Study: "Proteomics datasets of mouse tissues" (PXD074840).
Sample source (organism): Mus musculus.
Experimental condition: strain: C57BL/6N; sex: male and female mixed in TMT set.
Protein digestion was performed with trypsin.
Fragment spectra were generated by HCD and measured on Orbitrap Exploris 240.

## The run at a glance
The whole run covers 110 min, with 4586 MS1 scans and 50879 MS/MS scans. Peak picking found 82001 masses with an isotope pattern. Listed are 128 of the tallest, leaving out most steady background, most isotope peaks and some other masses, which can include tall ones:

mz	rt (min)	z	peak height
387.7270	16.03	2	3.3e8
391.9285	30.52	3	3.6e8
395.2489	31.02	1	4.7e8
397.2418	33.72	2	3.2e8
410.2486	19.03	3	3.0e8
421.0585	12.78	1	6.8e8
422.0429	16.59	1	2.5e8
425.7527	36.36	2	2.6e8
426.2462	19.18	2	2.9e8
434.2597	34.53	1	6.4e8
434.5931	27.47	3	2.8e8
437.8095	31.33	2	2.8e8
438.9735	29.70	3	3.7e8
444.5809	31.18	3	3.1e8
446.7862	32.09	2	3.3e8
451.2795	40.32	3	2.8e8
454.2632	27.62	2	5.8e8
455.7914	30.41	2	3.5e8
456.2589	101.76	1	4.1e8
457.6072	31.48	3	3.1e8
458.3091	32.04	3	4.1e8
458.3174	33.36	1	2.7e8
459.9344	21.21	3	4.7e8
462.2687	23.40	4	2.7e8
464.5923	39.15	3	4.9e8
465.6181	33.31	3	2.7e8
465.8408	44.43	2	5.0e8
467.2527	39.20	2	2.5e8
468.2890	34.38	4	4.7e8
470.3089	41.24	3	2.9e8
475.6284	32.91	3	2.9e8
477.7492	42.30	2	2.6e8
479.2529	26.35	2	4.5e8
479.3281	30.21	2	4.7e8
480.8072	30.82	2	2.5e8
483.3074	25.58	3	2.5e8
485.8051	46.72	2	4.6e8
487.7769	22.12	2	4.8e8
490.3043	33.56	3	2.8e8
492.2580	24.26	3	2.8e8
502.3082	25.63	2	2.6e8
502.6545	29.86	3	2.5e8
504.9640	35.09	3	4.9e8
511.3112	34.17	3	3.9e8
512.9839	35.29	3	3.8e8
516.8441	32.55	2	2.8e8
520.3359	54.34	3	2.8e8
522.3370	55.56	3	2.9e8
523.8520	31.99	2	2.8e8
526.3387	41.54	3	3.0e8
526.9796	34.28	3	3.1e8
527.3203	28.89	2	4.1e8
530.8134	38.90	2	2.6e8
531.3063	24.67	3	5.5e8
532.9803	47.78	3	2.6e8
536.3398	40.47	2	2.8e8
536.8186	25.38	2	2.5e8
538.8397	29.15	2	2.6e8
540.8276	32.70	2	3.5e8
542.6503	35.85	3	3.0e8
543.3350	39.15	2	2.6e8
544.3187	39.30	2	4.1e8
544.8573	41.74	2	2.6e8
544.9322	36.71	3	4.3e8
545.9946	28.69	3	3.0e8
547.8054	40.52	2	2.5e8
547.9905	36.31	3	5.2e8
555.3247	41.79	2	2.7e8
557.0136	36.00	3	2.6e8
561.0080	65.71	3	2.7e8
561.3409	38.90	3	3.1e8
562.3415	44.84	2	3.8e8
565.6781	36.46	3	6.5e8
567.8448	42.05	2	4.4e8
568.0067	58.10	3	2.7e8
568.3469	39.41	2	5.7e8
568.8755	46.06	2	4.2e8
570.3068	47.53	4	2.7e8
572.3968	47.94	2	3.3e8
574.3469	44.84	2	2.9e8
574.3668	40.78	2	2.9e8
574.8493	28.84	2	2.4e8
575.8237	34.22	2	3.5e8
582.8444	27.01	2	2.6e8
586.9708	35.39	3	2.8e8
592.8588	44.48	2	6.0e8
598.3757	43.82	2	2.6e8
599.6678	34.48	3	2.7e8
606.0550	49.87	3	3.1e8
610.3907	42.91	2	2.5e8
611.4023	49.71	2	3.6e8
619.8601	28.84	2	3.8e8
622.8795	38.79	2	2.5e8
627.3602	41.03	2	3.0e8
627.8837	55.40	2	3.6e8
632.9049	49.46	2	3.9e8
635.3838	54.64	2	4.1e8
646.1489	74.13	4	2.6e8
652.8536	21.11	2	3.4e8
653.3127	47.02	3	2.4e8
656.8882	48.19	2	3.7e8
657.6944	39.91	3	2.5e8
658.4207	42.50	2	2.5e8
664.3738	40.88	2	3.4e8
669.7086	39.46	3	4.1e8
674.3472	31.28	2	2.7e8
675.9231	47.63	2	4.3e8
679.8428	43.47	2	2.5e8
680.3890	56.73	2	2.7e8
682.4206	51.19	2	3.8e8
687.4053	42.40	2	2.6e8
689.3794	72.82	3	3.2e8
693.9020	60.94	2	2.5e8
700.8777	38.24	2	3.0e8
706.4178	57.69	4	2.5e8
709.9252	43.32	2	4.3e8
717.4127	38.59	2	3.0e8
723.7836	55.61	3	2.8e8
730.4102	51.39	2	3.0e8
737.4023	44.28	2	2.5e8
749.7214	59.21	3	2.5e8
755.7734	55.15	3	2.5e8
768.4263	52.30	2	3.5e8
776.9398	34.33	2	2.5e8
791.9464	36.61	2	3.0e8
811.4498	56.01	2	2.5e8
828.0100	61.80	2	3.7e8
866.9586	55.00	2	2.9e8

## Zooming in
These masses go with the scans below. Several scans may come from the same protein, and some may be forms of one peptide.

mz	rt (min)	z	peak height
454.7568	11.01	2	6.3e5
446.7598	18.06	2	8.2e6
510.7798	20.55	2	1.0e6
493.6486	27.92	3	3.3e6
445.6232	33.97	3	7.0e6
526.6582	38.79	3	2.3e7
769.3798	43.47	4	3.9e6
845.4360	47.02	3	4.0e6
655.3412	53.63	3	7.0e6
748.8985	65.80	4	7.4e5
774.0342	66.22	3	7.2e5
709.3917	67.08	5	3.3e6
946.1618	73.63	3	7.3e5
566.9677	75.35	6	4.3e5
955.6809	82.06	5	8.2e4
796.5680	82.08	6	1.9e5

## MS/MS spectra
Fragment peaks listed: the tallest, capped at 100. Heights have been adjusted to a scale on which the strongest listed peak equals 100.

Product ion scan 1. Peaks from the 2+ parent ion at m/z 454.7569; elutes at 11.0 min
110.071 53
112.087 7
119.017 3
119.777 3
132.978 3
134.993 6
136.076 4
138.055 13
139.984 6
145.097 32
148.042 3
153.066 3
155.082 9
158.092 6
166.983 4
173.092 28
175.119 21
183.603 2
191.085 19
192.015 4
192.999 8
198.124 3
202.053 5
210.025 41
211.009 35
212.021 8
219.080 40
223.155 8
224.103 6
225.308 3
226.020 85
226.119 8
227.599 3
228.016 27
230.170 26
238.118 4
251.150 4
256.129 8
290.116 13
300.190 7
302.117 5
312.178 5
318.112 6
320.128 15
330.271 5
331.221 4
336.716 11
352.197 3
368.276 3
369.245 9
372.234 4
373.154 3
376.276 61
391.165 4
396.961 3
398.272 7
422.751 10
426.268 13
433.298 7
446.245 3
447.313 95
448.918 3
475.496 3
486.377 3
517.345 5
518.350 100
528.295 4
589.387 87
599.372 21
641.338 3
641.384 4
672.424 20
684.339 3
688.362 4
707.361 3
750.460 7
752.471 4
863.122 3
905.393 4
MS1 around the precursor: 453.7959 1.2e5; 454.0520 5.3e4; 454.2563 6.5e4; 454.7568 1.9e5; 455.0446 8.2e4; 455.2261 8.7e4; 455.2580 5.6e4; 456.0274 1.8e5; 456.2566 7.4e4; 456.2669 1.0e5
Assignments: a2 at 145.097, b2-H2O at 155.082, b2 at 173.092, whole tag at 230.170, b3-CH4SO at 256.129, internal AM(ox)A at 290.116, b3-H2O at 302.117, b3 at 320.128, b4-H2O at 373.154, y1 at 376.276, b4 at 391.165, p-NH3++ at 446.245, y2 at 447.313, y3 at 518.350, y4 at 589.387, y5-CH4SO at 672.424
Peptide: TAM(ox)AAAK(tmt)
Confidence in the match: 98%
From: Large ribosomal subunit protein eL24 (Rpl24, Q8BP67)

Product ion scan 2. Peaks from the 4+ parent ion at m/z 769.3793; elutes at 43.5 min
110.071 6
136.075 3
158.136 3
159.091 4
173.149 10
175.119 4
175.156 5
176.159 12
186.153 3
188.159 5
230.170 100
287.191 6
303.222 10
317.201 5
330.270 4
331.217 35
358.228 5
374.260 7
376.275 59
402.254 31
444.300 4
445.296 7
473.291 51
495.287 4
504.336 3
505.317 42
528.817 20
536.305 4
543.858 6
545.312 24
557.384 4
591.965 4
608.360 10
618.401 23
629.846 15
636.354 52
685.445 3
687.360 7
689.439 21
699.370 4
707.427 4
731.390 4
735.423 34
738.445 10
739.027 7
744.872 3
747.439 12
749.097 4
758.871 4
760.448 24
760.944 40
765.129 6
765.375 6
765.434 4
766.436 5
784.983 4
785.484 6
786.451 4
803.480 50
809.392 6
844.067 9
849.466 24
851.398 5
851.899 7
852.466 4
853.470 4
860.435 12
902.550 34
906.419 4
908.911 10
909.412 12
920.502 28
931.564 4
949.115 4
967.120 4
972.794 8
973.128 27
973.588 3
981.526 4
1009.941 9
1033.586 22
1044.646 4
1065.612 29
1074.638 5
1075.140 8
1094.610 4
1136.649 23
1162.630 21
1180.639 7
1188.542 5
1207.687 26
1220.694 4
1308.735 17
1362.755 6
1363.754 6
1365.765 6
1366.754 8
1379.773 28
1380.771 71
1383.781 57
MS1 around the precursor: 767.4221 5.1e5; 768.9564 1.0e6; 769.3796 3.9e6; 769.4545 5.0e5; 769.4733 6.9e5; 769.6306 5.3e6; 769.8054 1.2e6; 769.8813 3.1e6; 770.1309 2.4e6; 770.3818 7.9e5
Assignments: imm Y at 136.075, imm W at 159.091, whole tag at 230.170, b1 at 317.201, y1 at 376.275, y4++ at 528.817, y2 at 536.305, b3 at 545.312, y10+++ at 591.965, y6++ at 629.846, y7++ at 687.360, y3 at 699.370, b4 at 731.390, y14+++ at 739.027, y8++ at 744.872, p-NH3++++ at 765.129, p-NH3++++ isotope at 765.375, y9++ at 809.392, y16+++ at 844.067, b12++ at 851.398, b12++ isotope at 851.899, b5 at 860.435, b13++ at 908.911, b13++ isotope at 909.412, b15++ at 1009.941
Peptide: (tmt)-SLDWENPTEREDDSDK(tmt)YC(cam)K(tmt)
Confidence in the match: 99%
From: Glycogen debranching enzyme (Agl, F8VPN4)
Probable second peptide in the scan: (tmt)-TAAYVNAIEK(tmt) [z=2] - b2 at 402.254, b3 at 473.291, y2 at 505.317, y3 at 618.401, b4 at 636.354, y4 at 689.439, b5 at 735.423, y5 at 803.480, b6 at 849.466, y6 at 902.550, b7 at 920.502, b8 at 1033.586, y7 at 1065.612, y8 at 1136.649, b9 at 1162.630, y9 at 1207.687

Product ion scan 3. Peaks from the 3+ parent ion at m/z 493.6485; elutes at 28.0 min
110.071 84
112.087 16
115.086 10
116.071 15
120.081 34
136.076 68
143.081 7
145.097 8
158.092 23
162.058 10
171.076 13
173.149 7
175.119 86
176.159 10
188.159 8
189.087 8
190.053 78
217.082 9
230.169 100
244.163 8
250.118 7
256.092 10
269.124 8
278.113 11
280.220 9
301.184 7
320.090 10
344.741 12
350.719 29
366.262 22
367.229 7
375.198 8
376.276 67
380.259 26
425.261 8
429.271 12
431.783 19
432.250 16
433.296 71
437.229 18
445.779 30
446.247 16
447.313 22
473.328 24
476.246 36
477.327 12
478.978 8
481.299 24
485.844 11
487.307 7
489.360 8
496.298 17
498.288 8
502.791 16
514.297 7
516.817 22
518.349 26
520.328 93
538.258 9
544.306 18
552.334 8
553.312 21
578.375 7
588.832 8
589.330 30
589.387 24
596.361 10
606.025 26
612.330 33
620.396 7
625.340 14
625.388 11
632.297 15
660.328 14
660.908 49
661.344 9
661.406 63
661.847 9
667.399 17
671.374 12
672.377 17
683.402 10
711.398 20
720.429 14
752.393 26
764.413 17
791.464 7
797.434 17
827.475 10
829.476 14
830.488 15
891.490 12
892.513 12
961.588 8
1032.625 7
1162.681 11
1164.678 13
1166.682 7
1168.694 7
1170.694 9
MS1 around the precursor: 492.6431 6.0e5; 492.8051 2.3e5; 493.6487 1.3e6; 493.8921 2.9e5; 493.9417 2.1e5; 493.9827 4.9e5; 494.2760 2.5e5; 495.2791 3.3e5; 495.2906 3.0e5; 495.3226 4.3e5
Against scan 1, this peptide measures about 570.42 Da heavier. The peaks in common include scan 1's y1, y2, y3 and y4. Moved by the same mass: that scan's b4 to 961.588 (b5 here).
Assignments: whole tag at 230.169, b2++ at 344.741, y1 at 376.276, b3++ at 380.259, b4++ at 445.779, y2 at 447.313, b5++ at 481.299, b6++ at 516.817, y3 at 518.349, b7++ at 552.334, y4 at 589.387, y5 at 720.429, y6 at 791.464, y7 at 892.513, b5 at 961.588, b6 at 1032.625
Peptide: (tmt)-K(tmt)TAMAAAK(tmt)
Confidence in the match: 99%
From: Large ribosomal subunit protein eL24 (Rpl24, Q8BP67)

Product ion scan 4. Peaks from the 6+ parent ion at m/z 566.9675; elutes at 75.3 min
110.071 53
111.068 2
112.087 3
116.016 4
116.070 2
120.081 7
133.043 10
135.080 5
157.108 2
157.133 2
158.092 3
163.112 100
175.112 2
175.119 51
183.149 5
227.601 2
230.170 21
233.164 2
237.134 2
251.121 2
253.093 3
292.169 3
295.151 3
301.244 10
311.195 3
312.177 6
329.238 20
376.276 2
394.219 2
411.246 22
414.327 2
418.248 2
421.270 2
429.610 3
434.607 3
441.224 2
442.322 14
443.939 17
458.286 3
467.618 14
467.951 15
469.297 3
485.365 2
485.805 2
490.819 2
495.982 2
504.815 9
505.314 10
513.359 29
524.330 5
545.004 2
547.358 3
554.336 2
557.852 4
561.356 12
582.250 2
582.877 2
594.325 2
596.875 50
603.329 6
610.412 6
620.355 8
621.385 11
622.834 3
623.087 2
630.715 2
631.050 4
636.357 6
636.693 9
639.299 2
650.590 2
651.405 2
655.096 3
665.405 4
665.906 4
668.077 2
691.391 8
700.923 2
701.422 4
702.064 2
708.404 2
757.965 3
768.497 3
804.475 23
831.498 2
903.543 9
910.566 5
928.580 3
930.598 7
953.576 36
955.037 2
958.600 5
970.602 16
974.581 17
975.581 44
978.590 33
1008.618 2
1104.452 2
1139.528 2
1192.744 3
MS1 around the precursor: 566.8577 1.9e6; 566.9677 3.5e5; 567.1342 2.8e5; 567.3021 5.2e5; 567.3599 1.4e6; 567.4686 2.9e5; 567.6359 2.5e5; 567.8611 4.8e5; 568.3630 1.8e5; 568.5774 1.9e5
Assignments: imm H at 110.071, imm R-NH3 at 112.087, imm F at 120.081, imm C(cam) at 133.043, y1-H2O at 157.108, y1-NH3 at 158.092, y1 at 175.119, whole tag at 230.170, y2-NH3 at 295.151, y5++ at 311.195, y2 at 312.177, y3-NH3 at 394.219, y3 at 411.246, b10+++ at 443.939, b11+++ at 467.618, b11+++ isotope at 467.951, b6++ at 469.297, b7++ at 504.815, b12+++ at 505.314, y4 at 524.330, b13+++ at 554.336, b8++ at 561.356, b9++ at 596.875, y5 at 621.385, b15+++ at 636.357, b15+++ isotope at 636.693, b10++ at 665.405, b10++ isotope at 665.906, b11++ at 700.923, b7 at 1008.618, y9 at 1139.528, b9 at 1192.744
Peptide: (tmt)-LRPLMPAIAHALFMDITHDNEC(cam)PIVHR
Confidence in the match: 99%
From: Glycogen debranching enzyme (Agl, F8VPN4)

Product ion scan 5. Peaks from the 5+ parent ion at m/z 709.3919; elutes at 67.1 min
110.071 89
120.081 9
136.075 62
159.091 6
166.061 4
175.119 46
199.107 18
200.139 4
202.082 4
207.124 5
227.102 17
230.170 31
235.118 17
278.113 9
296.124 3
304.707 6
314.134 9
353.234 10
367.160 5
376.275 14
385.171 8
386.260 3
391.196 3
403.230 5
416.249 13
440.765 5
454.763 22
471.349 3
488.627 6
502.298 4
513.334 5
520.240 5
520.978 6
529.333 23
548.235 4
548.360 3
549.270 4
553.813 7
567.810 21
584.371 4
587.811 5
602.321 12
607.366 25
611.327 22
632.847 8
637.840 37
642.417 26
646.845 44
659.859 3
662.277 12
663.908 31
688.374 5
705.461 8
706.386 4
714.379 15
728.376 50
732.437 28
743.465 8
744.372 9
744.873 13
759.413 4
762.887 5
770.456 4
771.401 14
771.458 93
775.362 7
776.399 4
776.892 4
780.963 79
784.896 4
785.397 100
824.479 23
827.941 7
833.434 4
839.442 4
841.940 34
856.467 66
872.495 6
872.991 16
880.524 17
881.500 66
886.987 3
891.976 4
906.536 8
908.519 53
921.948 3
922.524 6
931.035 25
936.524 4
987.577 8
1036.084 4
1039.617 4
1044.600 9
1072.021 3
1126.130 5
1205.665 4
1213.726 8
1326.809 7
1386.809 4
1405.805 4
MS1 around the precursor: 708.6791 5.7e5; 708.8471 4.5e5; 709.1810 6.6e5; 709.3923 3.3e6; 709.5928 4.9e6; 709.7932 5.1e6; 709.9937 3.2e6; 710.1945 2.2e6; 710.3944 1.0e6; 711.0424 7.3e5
Assignments: imm H at 110.071, imm Y at 136.075, imm W at 159.091, y1 at 175.119, internal PE-CO at 199.107, internal NS at 202.082, internal HP-CO at 207.124, internal PE at 227.102, whole tag at 230.170, internal HP at 235.118, internal YN at 278.113, internal PES-H2O at 296.124, internal PES at 314.134, internal PESA at 385.171, internal YNL at 391.196, y3 at 403.230, b1 at 416.249, b5++ at 454.763, internal LK(tmt) at 471.349, y10+++ at 488.627, y4 at 502.298, y11+++ at 520.978, b2 at 529.333, internal PESAY at 548.235, b7++ at 567.810, b8-H2O++ at 602.321, y8++ at 607.366, b8++ at 611.327, b9-H2O++ at 637.840, b3 at 642.417, b9++ at 646.845, internal PESAYN at 662.277, y9++ at 663.908, y5 at 688.374, internal PHLK(tmt) at 705.461, b10++ at 728.376, y10++ at 732.437, a4 at 743.465, y6 at 759.413, b4 at 771.458, b11-H2O++ at 776.399, y11++ at 780.963, b11++ at 785.397, y12++ at 824.479, b12-NH3++ at 833.434, y7-NH3 at 839.442, b12++ at 841.940, y7 at 856.467, y13-H2O++ at 872.495, y13-NH3++ at 872.991, a5 at 880.524, y13++ at 881.500, b5 at 908.519, y14-NH3++ at 922.524, y14++ at 931.035, y15++ at 987.577, y16-NH3++ at 1036.084, y16++ at 1044.600, y17++ at 1126.130, y8 at 1213.726, y9 at 1326.809
Peptide: (tmt)-WILEHPESAYNLVNSPHLK(tmt)PAWVLDR
Confidence in the match: 99%
From: Glycogen debranching enzyme (Agl, F8VPN4)

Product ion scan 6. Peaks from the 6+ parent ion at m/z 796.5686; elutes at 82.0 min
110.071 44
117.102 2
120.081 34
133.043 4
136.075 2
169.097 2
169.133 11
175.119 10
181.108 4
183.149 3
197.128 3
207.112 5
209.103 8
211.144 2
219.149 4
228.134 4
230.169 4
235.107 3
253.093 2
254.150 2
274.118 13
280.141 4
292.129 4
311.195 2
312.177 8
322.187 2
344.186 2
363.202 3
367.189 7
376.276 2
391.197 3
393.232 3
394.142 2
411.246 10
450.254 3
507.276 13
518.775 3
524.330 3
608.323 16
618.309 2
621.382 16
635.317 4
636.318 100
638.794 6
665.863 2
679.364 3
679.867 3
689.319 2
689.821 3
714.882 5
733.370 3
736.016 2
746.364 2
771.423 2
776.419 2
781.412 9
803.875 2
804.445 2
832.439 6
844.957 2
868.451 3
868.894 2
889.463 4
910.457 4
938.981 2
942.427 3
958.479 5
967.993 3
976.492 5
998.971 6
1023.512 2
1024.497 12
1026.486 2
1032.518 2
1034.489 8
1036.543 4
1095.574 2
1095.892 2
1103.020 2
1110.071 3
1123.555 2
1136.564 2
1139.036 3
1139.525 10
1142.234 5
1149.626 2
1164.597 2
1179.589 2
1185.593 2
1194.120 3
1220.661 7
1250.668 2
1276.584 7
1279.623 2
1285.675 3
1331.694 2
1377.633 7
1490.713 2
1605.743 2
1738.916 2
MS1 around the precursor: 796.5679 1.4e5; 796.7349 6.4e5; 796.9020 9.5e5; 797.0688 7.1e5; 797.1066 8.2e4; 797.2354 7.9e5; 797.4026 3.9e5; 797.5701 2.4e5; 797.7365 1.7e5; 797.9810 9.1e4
Against scan 4, this peptide measures about 1377.61 Da heavier. The peaks in common include that scan's y1, y2, y3, y4, y5, y5++ and y9. Shifted by that mass, divided by the ion's charge: that scan's b9++ to 1285.675 (b22++ here).
Assignments: imm H at 110.071, imm F at 120.081, imm C(cam) at 133.043, imm Y at 136.075, internal PA at 169.097, internal PV-CO at 169.133, y1 at 175.119, internal AH-CO at 181.108, internal PL-CO at 183.149, internal PV at 197.128, internal SF-CO at 207.112, internal AH at 209.103, internal PL at 211.144, internal VQ at 228.134, whole tag at 230.169, internal SF at 235.107, internal HD at 253.093, internal PVG at 254.150, internal GSF-H2O at 274.118, internal AHA at 280.141, internal GSF at 292.129, y5++ at 311.195, y2 at 312.177, internal IAH at 322.187, internal VGSF at 391.197, b1 at 393.232, internal FMD at 394.142, y3 at 411.246, b2 at 450.254, b3 at 507.276, y4 at 524.330, a4 at 608.323, b4-H2O at 618.309, y5 at 621.382, b4 at 636.318, y10++ at 638.794, y11++ at 689.319, y11++ isotope at 689.821, b5 at 733.370, y6 at 781.412, a6 at 804.445, b6 at 832.439, y14++ at 868.894, b7 at 889.463, y7 at 910.457, b15++ at 938.981, y15++ at 942.427, b8-H2O at 958.479, b8 at 976.492, y16++ at 998.971, y8 at 1024.497, y17++ at 1034.489, y18++ at 1103.020, b9 at 1123.555, y9 at 1139.525, y29+++ at 1142.234, y10 at 1276.584, b22++ at 1285.675, y11 at 1377.633, y12 at 1490.713, y13 at 1605.743
Peptide: (tmt)-YGGEPVGSFVQPC(cam)LRPLMPAIAHALFMDITHDNEC(cam)PIVHR
Confidence in the match: 99%
From: Glycogen debranching enzyme (Agl, F8VPN4)

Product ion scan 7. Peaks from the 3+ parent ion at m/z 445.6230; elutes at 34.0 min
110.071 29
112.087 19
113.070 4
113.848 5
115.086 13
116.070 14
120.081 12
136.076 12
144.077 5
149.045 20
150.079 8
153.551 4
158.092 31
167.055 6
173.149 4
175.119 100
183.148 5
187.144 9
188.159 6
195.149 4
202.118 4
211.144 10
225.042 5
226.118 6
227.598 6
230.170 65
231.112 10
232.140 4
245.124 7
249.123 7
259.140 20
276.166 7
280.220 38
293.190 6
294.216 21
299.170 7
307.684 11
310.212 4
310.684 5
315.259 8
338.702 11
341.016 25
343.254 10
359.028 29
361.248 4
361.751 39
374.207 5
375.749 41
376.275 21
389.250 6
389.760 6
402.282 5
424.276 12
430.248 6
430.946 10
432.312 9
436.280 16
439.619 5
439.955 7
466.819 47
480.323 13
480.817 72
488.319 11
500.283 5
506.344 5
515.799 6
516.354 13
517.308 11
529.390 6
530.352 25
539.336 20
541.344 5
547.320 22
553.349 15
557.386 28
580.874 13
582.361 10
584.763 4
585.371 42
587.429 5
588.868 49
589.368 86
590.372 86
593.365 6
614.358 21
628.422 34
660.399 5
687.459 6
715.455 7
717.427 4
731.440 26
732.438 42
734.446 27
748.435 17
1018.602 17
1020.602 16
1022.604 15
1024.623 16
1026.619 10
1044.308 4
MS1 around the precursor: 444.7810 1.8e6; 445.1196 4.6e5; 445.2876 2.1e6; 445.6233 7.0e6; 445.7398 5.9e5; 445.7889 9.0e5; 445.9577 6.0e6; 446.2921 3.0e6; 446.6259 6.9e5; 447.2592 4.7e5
Assignments: imm R-NH3 at 112.087, imm Y at 136.076, y1-NH3 at 158.092, y1 at 175.119, whole tag at 230.170, y2-NH3 at 259.140, y2 at 276.166, y5++ at 293.190, b1++ at 294.216, internal PLV at 310.212, internal YPL at 374.207, b2++ at 375.749, b3++ at 424.276, p-H2O+++ at 439.619, p-H2O+++ isotope at 439.955, b4++ at 480.817, y4 at 488.319, b5++ at 530.352, b6++ at 580.874, y5 at 585.371, b1 at 587.429, y6 at 748.435
Peptide: (tmt)-K(tmt)YPLVTR
Confidence in the match: 99%
From: Glycogen debranching enzyme (Agl, F8VPN4)

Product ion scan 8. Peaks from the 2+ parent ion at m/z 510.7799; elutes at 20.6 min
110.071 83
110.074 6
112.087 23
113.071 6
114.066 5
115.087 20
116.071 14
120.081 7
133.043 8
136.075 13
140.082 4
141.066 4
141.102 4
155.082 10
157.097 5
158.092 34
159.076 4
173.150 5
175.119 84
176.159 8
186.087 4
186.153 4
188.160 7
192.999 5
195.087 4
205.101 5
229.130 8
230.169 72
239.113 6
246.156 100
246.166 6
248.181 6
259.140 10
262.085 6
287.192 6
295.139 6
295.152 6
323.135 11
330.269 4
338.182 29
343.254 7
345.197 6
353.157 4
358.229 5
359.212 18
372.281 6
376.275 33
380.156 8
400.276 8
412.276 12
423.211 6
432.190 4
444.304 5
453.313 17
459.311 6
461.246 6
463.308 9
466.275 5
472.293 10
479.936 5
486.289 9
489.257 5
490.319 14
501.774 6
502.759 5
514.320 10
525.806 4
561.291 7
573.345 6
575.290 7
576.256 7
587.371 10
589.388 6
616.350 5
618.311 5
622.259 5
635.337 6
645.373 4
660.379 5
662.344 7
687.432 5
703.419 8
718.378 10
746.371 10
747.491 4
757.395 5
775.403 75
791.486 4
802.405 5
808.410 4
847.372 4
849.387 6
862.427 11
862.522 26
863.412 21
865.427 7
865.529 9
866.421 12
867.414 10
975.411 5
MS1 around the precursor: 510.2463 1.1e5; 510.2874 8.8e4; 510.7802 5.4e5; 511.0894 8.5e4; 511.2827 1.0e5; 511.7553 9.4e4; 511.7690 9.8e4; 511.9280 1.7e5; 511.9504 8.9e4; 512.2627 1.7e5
Assignments: imm R-NH3 at 112.087, y1-NH3 at 158.092, y1 at 175.119, y2-NH3 at 229.130, whole tag at 230.169, y2 at 246.156, b1 at 359.212, a2 at 444.304, b2 at 472.293, p-H2O++ at 501.774, b3 at 573.345, b4 at 660.379, y6 at 662.344, b5-H2O at 757.395, b5 at 775.403
Peptide: (tmt)-ELTSDAR
Confidence in the match: 98%
From: LIM and senescent cell antigen-like-containing domain protein 2 (Lims2, Q91XD2)

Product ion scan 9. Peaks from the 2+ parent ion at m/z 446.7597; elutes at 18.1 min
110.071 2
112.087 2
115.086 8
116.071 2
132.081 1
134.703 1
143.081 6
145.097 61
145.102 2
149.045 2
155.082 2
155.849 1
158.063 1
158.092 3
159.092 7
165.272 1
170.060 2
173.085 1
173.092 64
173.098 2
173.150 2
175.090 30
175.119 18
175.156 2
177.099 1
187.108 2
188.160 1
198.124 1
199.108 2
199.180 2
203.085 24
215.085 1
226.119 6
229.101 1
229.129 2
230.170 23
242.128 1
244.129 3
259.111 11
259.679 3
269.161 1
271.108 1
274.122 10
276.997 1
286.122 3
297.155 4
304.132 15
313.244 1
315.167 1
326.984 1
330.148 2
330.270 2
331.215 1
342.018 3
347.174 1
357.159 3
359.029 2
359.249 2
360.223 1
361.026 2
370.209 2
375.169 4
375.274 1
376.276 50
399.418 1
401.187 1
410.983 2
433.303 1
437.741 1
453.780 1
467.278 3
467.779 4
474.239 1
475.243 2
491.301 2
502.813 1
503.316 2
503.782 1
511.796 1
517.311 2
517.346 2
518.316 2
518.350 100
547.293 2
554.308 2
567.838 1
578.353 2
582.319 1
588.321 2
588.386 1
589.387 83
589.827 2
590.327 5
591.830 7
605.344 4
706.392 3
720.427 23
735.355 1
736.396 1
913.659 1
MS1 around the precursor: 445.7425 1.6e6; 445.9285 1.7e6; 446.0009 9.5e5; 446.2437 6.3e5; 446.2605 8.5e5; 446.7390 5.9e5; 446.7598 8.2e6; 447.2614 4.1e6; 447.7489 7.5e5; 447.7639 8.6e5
Compared with scan 1, this peptide measures about 15.99 Da lighter. Recurring here: scan 1's b2, y1, y3 and y4. Shifted by that mass: scan 1's b3 to 304.132, b4 to 375.169.
Assignments: internal AA-CO at 115.086, internal AA at 143.081, a2 at 145.097, b2-H2O at 155.082, b2 at 173.092, internal AM-CO at 175.090, internal AM at 203.085, whole tag at 230.170, internal AMA at 274.122, b3-H2O at 286.122, b3 at 304.132, a4 at 347.174, b4-H2O at 357.159, y1-NH3 at 359.249, b4 at 375.169, y1 at 376.276, y3 at 518.350, y4 at 589.387, y5 at 720.427
Peptide: TAMAAAK(tmt)
Confidence in the match: 70%
From: Large ribosomal subunit protein eL24 (Rpl24, Q8BP67), if the peptide is right

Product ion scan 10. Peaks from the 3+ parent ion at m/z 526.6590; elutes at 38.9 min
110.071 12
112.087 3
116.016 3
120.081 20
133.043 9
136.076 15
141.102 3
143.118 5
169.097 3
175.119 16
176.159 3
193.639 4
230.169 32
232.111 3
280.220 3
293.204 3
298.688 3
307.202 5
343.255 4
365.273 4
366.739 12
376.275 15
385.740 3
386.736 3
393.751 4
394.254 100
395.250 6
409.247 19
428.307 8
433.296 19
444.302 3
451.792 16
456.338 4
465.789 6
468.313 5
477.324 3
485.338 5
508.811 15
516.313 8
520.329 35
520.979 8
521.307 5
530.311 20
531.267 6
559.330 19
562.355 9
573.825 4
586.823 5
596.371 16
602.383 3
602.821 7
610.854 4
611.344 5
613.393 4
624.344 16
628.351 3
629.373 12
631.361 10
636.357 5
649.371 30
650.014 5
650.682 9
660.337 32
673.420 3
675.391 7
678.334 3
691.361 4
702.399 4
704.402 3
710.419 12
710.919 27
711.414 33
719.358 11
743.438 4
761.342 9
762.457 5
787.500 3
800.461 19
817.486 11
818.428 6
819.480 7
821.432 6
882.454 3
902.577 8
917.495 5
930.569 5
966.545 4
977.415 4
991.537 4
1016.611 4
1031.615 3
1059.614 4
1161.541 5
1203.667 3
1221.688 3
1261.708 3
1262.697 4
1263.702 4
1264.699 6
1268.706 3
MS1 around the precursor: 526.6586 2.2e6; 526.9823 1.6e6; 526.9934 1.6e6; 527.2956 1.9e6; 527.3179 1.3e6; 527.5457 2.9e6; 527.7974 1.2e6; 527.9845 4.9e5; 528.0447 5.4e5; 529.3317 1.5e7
Assignments: no ion series assigned
Peptide: none found

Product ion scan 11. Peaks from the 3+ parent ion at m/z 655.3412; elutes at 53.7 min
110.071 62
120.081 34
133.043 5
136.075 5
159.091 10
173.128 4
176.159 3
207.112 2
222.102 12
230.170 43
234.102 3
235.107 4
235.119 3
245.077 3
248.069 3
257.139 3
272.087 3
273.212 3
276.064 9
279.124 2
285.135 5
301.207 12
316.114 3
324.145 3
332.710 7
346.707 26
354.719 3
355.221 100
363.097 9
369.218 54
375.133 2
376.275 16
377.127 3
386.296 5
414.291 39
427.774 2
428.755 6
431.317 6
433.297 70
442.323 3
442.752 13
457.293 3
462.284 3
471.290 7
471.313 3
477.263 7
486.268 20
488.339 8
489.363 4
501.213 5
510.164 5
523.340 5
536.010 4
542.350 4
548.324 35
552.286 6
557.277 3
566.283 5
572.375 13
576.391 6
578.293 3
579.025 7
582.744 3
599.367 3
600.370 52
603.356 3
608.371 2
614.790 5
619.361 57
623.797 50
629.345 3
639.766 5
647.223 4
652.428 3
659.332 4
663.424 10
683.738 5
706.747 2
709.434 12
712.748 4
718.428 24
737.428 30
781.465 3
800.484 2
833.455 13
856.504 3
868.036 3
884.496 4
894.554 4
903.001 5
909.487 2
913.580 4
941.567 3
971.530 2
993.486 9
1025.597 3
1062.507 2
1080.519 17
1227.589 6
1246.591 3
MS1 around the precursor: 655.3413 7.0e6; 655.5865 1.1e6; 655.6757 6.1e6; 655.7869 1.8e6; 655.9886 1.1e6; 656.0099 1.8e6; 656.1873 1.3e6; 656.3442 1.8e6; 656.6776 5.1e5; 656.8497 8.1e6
Assignments: imm H at 110.071, imm F at 120.081, imm C(cam) at 133.043, imm W at 159.091, internal FS-CO at 207.112, whole tag at 230.170, internal FS at 235.107, internal SC(cam) at 248.069, internal HF-CO at 257.139, a1 at 273.212, internal C(cam)D at 276.064, internal HF at 285.135, b1 at 301.207, internal WH at 324.145, internal SC(cam)D at 363.097, b4++ at 369.218, internal C(cam)DV at 375.133, y1 at 376.275, a2 at 386.296, b2 at 414.291, y2 at 433.297, b5++ at 442.752, b6-H2O++ at 477.263, b6++ at 486.268, internal FSC(cam)D at 510.164, y3 at 548.324, b7-H2O++ at 557.277, b7++ at 566.283, a3 at 572.375, b3 at 600.370, b8-H2O++ at 614.790, y4 at 619.361, b8++ at 623.797, a4 at 709.434, y5 at 718.428, b4 at 737.428, y6 at 833.455, a5 at 856.504, b5 at 884.496, b6 at 971.530, y7 at 993.486, y8-H2O at 1062.507, y8 at 1080.519, y9 at 1227.589, b8 at 1246.591
Peptide: (tmt)-ALWHFSC(cam)DVADGK(tmt)
Confidence in the match: 99%
From: Glycogen debranching enzyme (Agl, F8VPN4)

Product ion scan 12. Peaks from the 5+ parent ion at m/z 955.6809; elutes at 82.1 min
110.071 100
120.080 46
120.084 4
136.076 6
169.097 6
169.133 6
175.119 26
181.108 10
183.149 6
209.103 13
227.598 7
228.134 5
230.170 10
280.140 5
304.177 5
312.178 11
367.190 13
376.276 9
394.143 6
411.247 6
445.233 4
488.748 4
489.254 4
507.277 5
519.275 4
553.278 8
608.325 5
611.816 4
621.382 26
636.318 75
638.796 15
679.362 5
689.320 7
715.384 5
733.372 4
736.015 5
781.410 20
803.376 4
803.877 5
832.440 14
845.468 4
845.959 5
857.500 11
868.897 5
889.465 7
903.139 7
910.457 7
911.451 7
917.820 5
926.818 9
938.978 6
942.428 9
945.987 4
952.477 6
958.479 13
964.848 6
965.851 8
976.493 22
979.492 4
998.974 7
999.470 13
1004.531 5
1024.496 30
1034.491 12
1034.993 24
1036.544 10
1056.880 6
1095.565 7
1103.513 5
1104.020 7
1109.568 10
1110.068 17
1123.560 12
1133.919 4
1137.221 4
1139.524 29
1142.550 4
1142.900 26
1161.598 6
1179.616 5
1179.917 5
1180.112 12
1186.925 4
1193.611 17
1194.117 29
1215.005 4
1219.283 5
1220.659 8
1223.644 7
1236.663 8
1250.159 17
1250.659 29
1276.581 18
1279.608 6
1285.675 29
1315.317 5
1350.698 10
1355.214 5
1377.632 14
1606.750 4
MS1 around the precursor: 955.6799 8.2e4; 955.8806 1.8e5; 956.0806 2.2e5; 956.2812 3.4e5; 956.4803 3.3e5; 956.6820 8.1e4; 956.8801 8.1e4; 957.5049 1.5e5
Same neutral mass as scan 6, in a different charge state and at about the same time. The peaks in common include that scan's y10, y10++, y11, y11++, y14++, y15++, y16++ and y17++.
Assignments: imm H at 110.071, imm F at 120.080, imm Y at 136.076, internal PA at 169.097, y1 at 175.119, internal AH-CO at 181.108, internal AH at 209.103, internal VQ at 228.134, whole tag at 230.170, internal AHA at 280.140, y2 at 312.178, internal FMD at 394.143, y3 at 411.247, b3 at 507.277, a4 at 608.325, y5 at 621.382, b4 at 636.318, y10++ at 638.796, y11++ at 689.320, b5 at 733.372, y6 at 781.410, y13++ at 803.376, y13++ isotope at 803.877, b6 at 832.440, y14++ at 868.897, b7 at 889.465, b23+++ at 903.139, y7 at 910.457, b24+++ at 926.818, b15++ at 938.978, y15++ at 942.428, b8-H2O at 958.479, b8 at 976.493, y16++ at 998.974, y16++ isotope at 999.470, y8 at 1024.496, y17++ at 1034.491, y17++ isotope at 1034.993, b28+++ at 1095.565, b18++ at 1109.568, b18++ isotope at 1110.068, b9 at 1123.560, y9 at 1139.524, b20++ at 1193.611, b20++ isotope at 1194.117, b21++ at 1250.159, b21++ isotope at 1250.659, y10 at 1276.581, b22++ at 1285.675, b11 at 1350.698, y11 at 1377.632
Peptide: (tmt)-YGGEPVGSFVQPC(cam)LRPLMPAIAHALFMDITHDNEC(cam)PIVHR
Confidence in the match: 99%
From: Glycogen debranching enzyme (Agl, F8VPN4)

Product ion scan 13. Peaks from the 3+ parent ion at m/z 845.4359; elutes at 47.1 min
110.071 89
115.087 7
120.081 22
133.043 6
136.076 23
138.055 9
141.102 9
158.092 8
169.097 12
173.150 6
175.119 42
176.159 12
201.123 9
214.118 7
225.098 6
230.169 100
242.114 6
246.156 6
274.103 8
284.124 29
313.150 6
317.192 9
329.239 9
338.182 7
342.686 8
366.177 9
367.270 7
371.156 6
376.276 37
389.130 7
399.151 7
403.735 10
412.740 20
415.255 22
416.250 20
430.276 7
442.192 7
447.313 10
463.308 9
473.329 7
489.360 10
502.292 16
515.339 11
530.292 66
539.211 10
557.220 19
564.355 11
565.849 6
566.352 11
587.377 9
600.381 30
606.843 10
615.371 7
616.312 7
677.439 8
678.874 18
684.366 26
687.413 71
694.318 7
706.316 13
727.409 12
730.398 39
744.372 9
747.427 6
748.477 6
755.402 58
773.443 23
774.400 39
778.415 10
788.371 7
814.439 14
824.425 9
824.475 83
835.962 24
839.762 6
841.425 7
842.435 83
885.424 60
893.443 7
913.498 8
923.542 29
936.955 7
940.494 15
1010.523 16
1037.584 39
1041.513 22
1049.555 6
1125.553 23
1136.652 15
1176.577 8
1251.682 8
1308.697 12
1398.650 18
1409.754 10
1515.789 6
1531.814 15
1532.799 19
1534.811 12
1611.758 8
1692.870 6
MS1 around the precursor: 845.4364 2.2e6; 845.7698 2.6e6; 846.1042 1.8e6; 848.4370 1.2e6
Assignments: imm H at 110.071, internal PA-CO at 141.102, y1-NH3 at 158.092, internal PA at 169.097, y1 at 175.119, internal VN at 214.118, internal HS at 225.098, whole tag at 230.169, y2 at 246.156, internal DTG at 274.103, internal PAD at 284.124, internal PGAS at 313.150, y3 at 317.192, internal SPAD at 371.156, internal DTGD at 389.130, y8-H2O++ at 403.735, y8++ at 412.740, b1 at 416.250, y4 at 430.276, internal PADTG at 442.192, a2 at 502.292, b2 at 530.292, internal PADTGD at 557.220, y6 at 600.381, b4 at 684.366, y7 at 687.413, a5 at 727.409, b5 at 755.402, a6 at 814.439, b6-H2O at 824.425, y8 at 824.475, p-NH3+++ at 839.762, b6 at 842.435, y9 at 923.542, b8 at 1010.523, y10 at 1037.584, b9 at 1125.553, y11 at 1136.652, y12 at 1251.682, y13 at 1308.697, b12 at 1398.650, y14 at 1409.754, b14 at 1611.758, y17 at 1692.870
Peptide: (tmt)-WNPGASPADTGDVNVHSGIIAAR
Confidence in the match: 99%
From: Glycogen debranching enzyme (Agl, F8VPN4)

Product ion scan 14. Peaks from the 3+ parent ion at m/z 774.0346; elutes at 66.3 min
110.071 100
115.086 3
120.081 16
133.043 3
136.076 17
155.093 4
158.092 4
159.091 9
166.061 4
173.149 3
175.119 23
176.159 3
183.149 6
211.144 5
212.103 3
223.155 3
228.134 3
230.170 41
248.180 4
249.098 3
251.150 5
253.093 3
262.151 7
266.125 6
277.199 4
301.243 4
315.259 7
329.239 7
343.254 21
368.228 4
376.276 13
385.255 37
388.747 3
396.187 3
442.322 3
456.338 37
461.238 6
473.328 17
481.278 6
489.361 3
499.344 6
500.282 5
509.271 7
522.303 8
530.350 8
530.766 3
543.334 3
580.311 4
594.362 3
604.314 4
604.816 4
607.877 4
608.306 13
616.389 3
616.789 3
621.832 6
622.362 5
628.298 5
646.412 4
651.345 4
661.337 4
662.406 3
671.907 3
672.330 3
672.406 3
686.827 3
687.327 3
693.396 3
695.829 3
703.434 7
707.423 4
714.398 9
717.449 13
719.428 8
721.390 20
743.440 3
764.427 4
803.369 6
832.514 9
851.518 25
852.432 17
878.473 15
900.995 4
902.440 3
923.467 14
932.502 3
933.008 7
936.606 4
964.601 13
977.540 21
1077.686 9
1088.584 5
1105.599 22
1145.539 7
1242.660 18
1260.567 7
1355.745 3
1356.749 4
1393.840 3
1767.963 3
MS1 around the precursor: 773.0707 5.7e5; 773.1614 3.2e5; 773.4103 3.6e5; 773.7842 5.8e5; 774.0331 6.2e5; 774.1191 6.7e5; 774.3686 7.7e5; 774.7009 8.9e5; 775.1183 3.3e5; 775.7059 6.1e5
Assignments: imm H at 110.071, imm F at 120.081, imm C(cam) at 133.043, y1-NH3 at 158.092, imm W at 159.091, y1 at 175.119, whole tag at 230.170, y3-NH3 at 368.228, y3 at 385.255, b2 at 461.238, y4 at 500.282, b7++ at 530.766, a3 at 580.311, b3 at 608.306, b9++ at 616.789, y6 at 672.330, a4 at 693.396, b4 at 721.390, y7 at 803.369, b5 at 852.432, y8 at 902.440, b6 at 923.467, y10 at 1145.539, y11 at 1260.567
Peptide: (tmt)-AC(cam)FLMAHN(deam)GWVMGDDPLR
Confidence in the match: 99%
From: Glycogen debranching enzyme (Agl, F8VPN4)

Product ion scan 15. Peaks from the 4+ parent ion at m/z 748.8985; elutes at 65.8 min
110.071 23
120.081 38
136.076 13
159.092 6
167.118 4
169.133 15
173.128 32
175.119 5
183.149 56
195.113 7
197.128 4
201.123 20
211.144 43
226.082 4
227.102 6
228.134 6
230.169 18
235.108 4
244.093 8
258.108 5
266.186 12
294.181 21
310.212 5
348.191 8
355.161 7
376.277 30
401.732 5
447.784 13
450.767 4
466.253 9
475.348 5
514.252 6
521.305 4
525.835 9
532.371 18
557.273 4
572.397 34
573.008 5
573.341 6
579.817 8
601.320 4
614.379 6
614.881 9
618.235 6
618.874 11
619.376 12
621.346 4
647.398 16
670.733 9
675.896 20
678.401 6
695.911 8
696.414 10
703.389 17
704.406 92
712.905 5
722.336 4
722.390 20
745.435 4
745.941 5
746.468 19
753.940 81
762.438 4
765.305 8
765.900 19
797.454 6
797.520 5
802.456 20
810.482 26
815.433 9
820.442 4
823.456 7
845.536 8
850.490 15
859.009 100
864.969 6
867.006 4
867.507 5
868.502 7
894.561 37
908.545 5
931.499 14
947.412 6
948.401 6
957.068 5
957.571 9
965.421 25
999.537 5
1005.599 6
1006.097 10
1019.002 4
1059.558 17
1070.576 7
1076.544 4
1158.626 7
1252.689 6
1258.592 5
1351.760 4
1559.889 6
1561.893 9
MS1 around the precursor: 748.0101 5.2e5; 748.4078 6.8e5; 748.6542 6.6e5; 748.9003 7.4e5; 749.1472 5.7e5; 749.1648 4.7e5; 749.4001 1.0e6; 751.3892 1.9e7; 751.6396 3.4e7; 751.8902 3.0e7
Assignments: imm H at 110.071, imm Y at 136.076, imm W at 159.092, whole tag at 230.169, y1 at 376.277, b6++ at 521.305, b7++ at 601.320, y4 at 678.401, b10++ at 765.900, b4 at 815.433, y6 at 850.490, b12++ at 864.969
Peptide: (tmt)-REWNILC(cam)ITDVVYNHTATNSK(tmt)
Confidence in the match: 90%
From: Glycogen debranching enzyme (Agl, F8VPN4)

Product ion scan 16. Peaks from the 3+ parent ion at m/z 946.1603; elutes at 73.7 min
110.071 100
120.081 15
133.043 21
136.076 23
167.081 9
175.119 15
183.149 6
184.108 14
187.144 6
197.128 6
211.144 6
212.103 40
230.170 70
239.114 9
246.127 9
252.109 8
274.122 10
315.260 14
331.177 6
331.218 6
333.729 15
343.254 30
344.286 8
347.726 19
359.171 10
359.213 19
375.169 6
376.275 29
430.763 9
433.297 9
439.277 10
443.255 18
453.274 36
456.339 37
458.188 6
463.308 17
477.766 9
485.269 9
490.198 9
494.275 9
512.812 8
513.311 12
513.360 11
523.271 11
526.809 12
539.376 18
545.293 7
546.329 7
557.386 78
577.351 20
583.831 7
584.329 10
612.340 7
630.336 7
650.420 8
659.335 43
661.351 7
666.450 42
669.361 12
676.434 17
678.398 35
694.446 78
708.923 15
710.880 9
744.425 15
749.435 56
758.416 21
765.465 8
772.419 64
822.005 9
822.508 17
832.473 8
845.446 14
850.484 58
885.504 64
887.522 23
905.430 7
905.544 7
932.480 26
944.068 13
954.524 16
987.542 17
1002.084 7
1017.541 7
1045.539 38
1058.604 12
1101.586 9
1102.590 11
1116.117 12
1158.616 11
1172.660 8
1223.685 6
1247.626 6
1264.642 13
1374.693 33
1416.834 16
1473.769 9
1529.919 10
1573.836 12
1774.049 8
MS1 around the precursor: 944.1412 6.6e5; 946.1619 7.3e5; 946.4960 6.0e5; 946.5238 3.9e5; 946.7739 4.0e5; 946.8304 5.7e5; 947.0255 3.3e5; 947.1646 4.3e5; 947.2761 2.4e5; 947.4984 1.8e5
Relative to scan 15, the neutral mass is about 156.11 Da lighter. Shared peaks include that scan's y1, y4 and y6. Shifted by that mass: scan 15's b4 to 659.335 (b3 here).
Assignments: imm H at 110.071, imm C(cam) at 133.043, imm Y at 136.076, whole tag at 230.170, a1 at 331.218, b1 at 359.213, internal C(cam)IT at 375.169, y1 at 376.275, y2 at 463.308, y7-H2O++ at 485.269, internal C(cam)ITD at 490.198, y7++ at 494.275, b2 at 545.293, y3 at 577.351, b3 at 659.335, y4 at 678.398, a4 at 744.425, y5 at 749.435, b4 at 772.419, y6-H2O at 832.473, y6 at 850.484, b5 at 885.504, y7 at 987.542, a6 at 1017.541, b6 at 1045.539, y8 at 1101.586, y8 isotope at 1102.590, b7 at 1158.616, y9-NH3 at 1247.626, y9 at 1264.642, b9 at 1374.693, b10 at 1473.769
Peptide: (tmt)-EWNILC(cam)ITDVVYNHTATNSK(tmt)
Confidence in the match: 99%
From: Glycogen debranching enzyme (Agl, F8VPN4)

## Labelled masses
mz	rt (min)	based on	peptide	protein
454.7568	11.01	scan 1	TAM(ox)AAAK(tmt)	Rpl24
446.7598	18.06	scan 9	TAMAAAK(tmt) (uncertain)	Rpl24, if the peptide is right
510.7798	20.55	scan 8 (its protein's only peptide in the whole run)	(tmt)-ELTSDAR	Lims2 (rests on one peptide)
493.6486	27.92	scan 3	(tmt)-K(tmt)TAMAAAK(tmt)	Rpl24
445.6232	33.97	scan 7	(tmt)-K(tmt)YPLVTR	Agl
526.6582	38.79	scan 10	unassigned	-
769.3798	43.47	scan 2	(tmt)-SLDWENPTEREDDSDK(tmt)YC(cam)K(tmt)	Agl
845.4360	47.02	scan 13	(tmt)-WNPGASPADTGDVNVHSGIIAAR	Agl
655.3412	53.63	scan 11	(tmt)-ALWHFSC(cam)DVADGK(tmt)	Agl
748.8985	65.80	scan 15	(tmt)-REWNILC(cam)ITDVVYNHTATNSK(tmt)	Agl
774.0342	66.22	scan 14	(tmt)-AC(cam)FLMAHN(deam)GWVMGDDPLR	Agl
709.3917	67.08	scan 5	(tmt)-WILEHPESAYNLVNSPHLK(tmt)PAWVLDR	Agl
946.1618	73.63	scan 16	(tmt)-EWNILC(cam)ITDVVYNHTATNSK(tmt)	Agl
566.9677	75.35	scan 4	(tmt)-LRPLMPAIAHALFMDITHDNEC(cam)PIVHR	Agl
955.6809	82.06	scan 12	(tmt)-YGGEPVGSFVQPC(cam)LRPLMPAIAHALFMDITHDNEC(cam)PIVHR	Agl
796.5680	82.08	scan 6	(tmt)-YGGEPVGSFVQPC(cam)LRPLMPAIAHALFMDITHDNEC(cam)PIVHR	Agl

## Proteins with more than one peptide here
- Scans 1 and 3: 2 peptides of Large ribosomal subunit protein eL24 (Rpl24, Q8BP67). These scans cover residues 124-131 of its 157 residues. Scan 9 may belong here too.
- Scans 2, 4, 5, 6, 7, 11, 12, 13, 14, 15 and 16: 10 peptides of Glycogen debranching enzyme (Agl, F8VPN4). These scans cover residues 64-82, 206-265, 422-428, 452-469, 596-635 and 680-702 of its 1532 residues.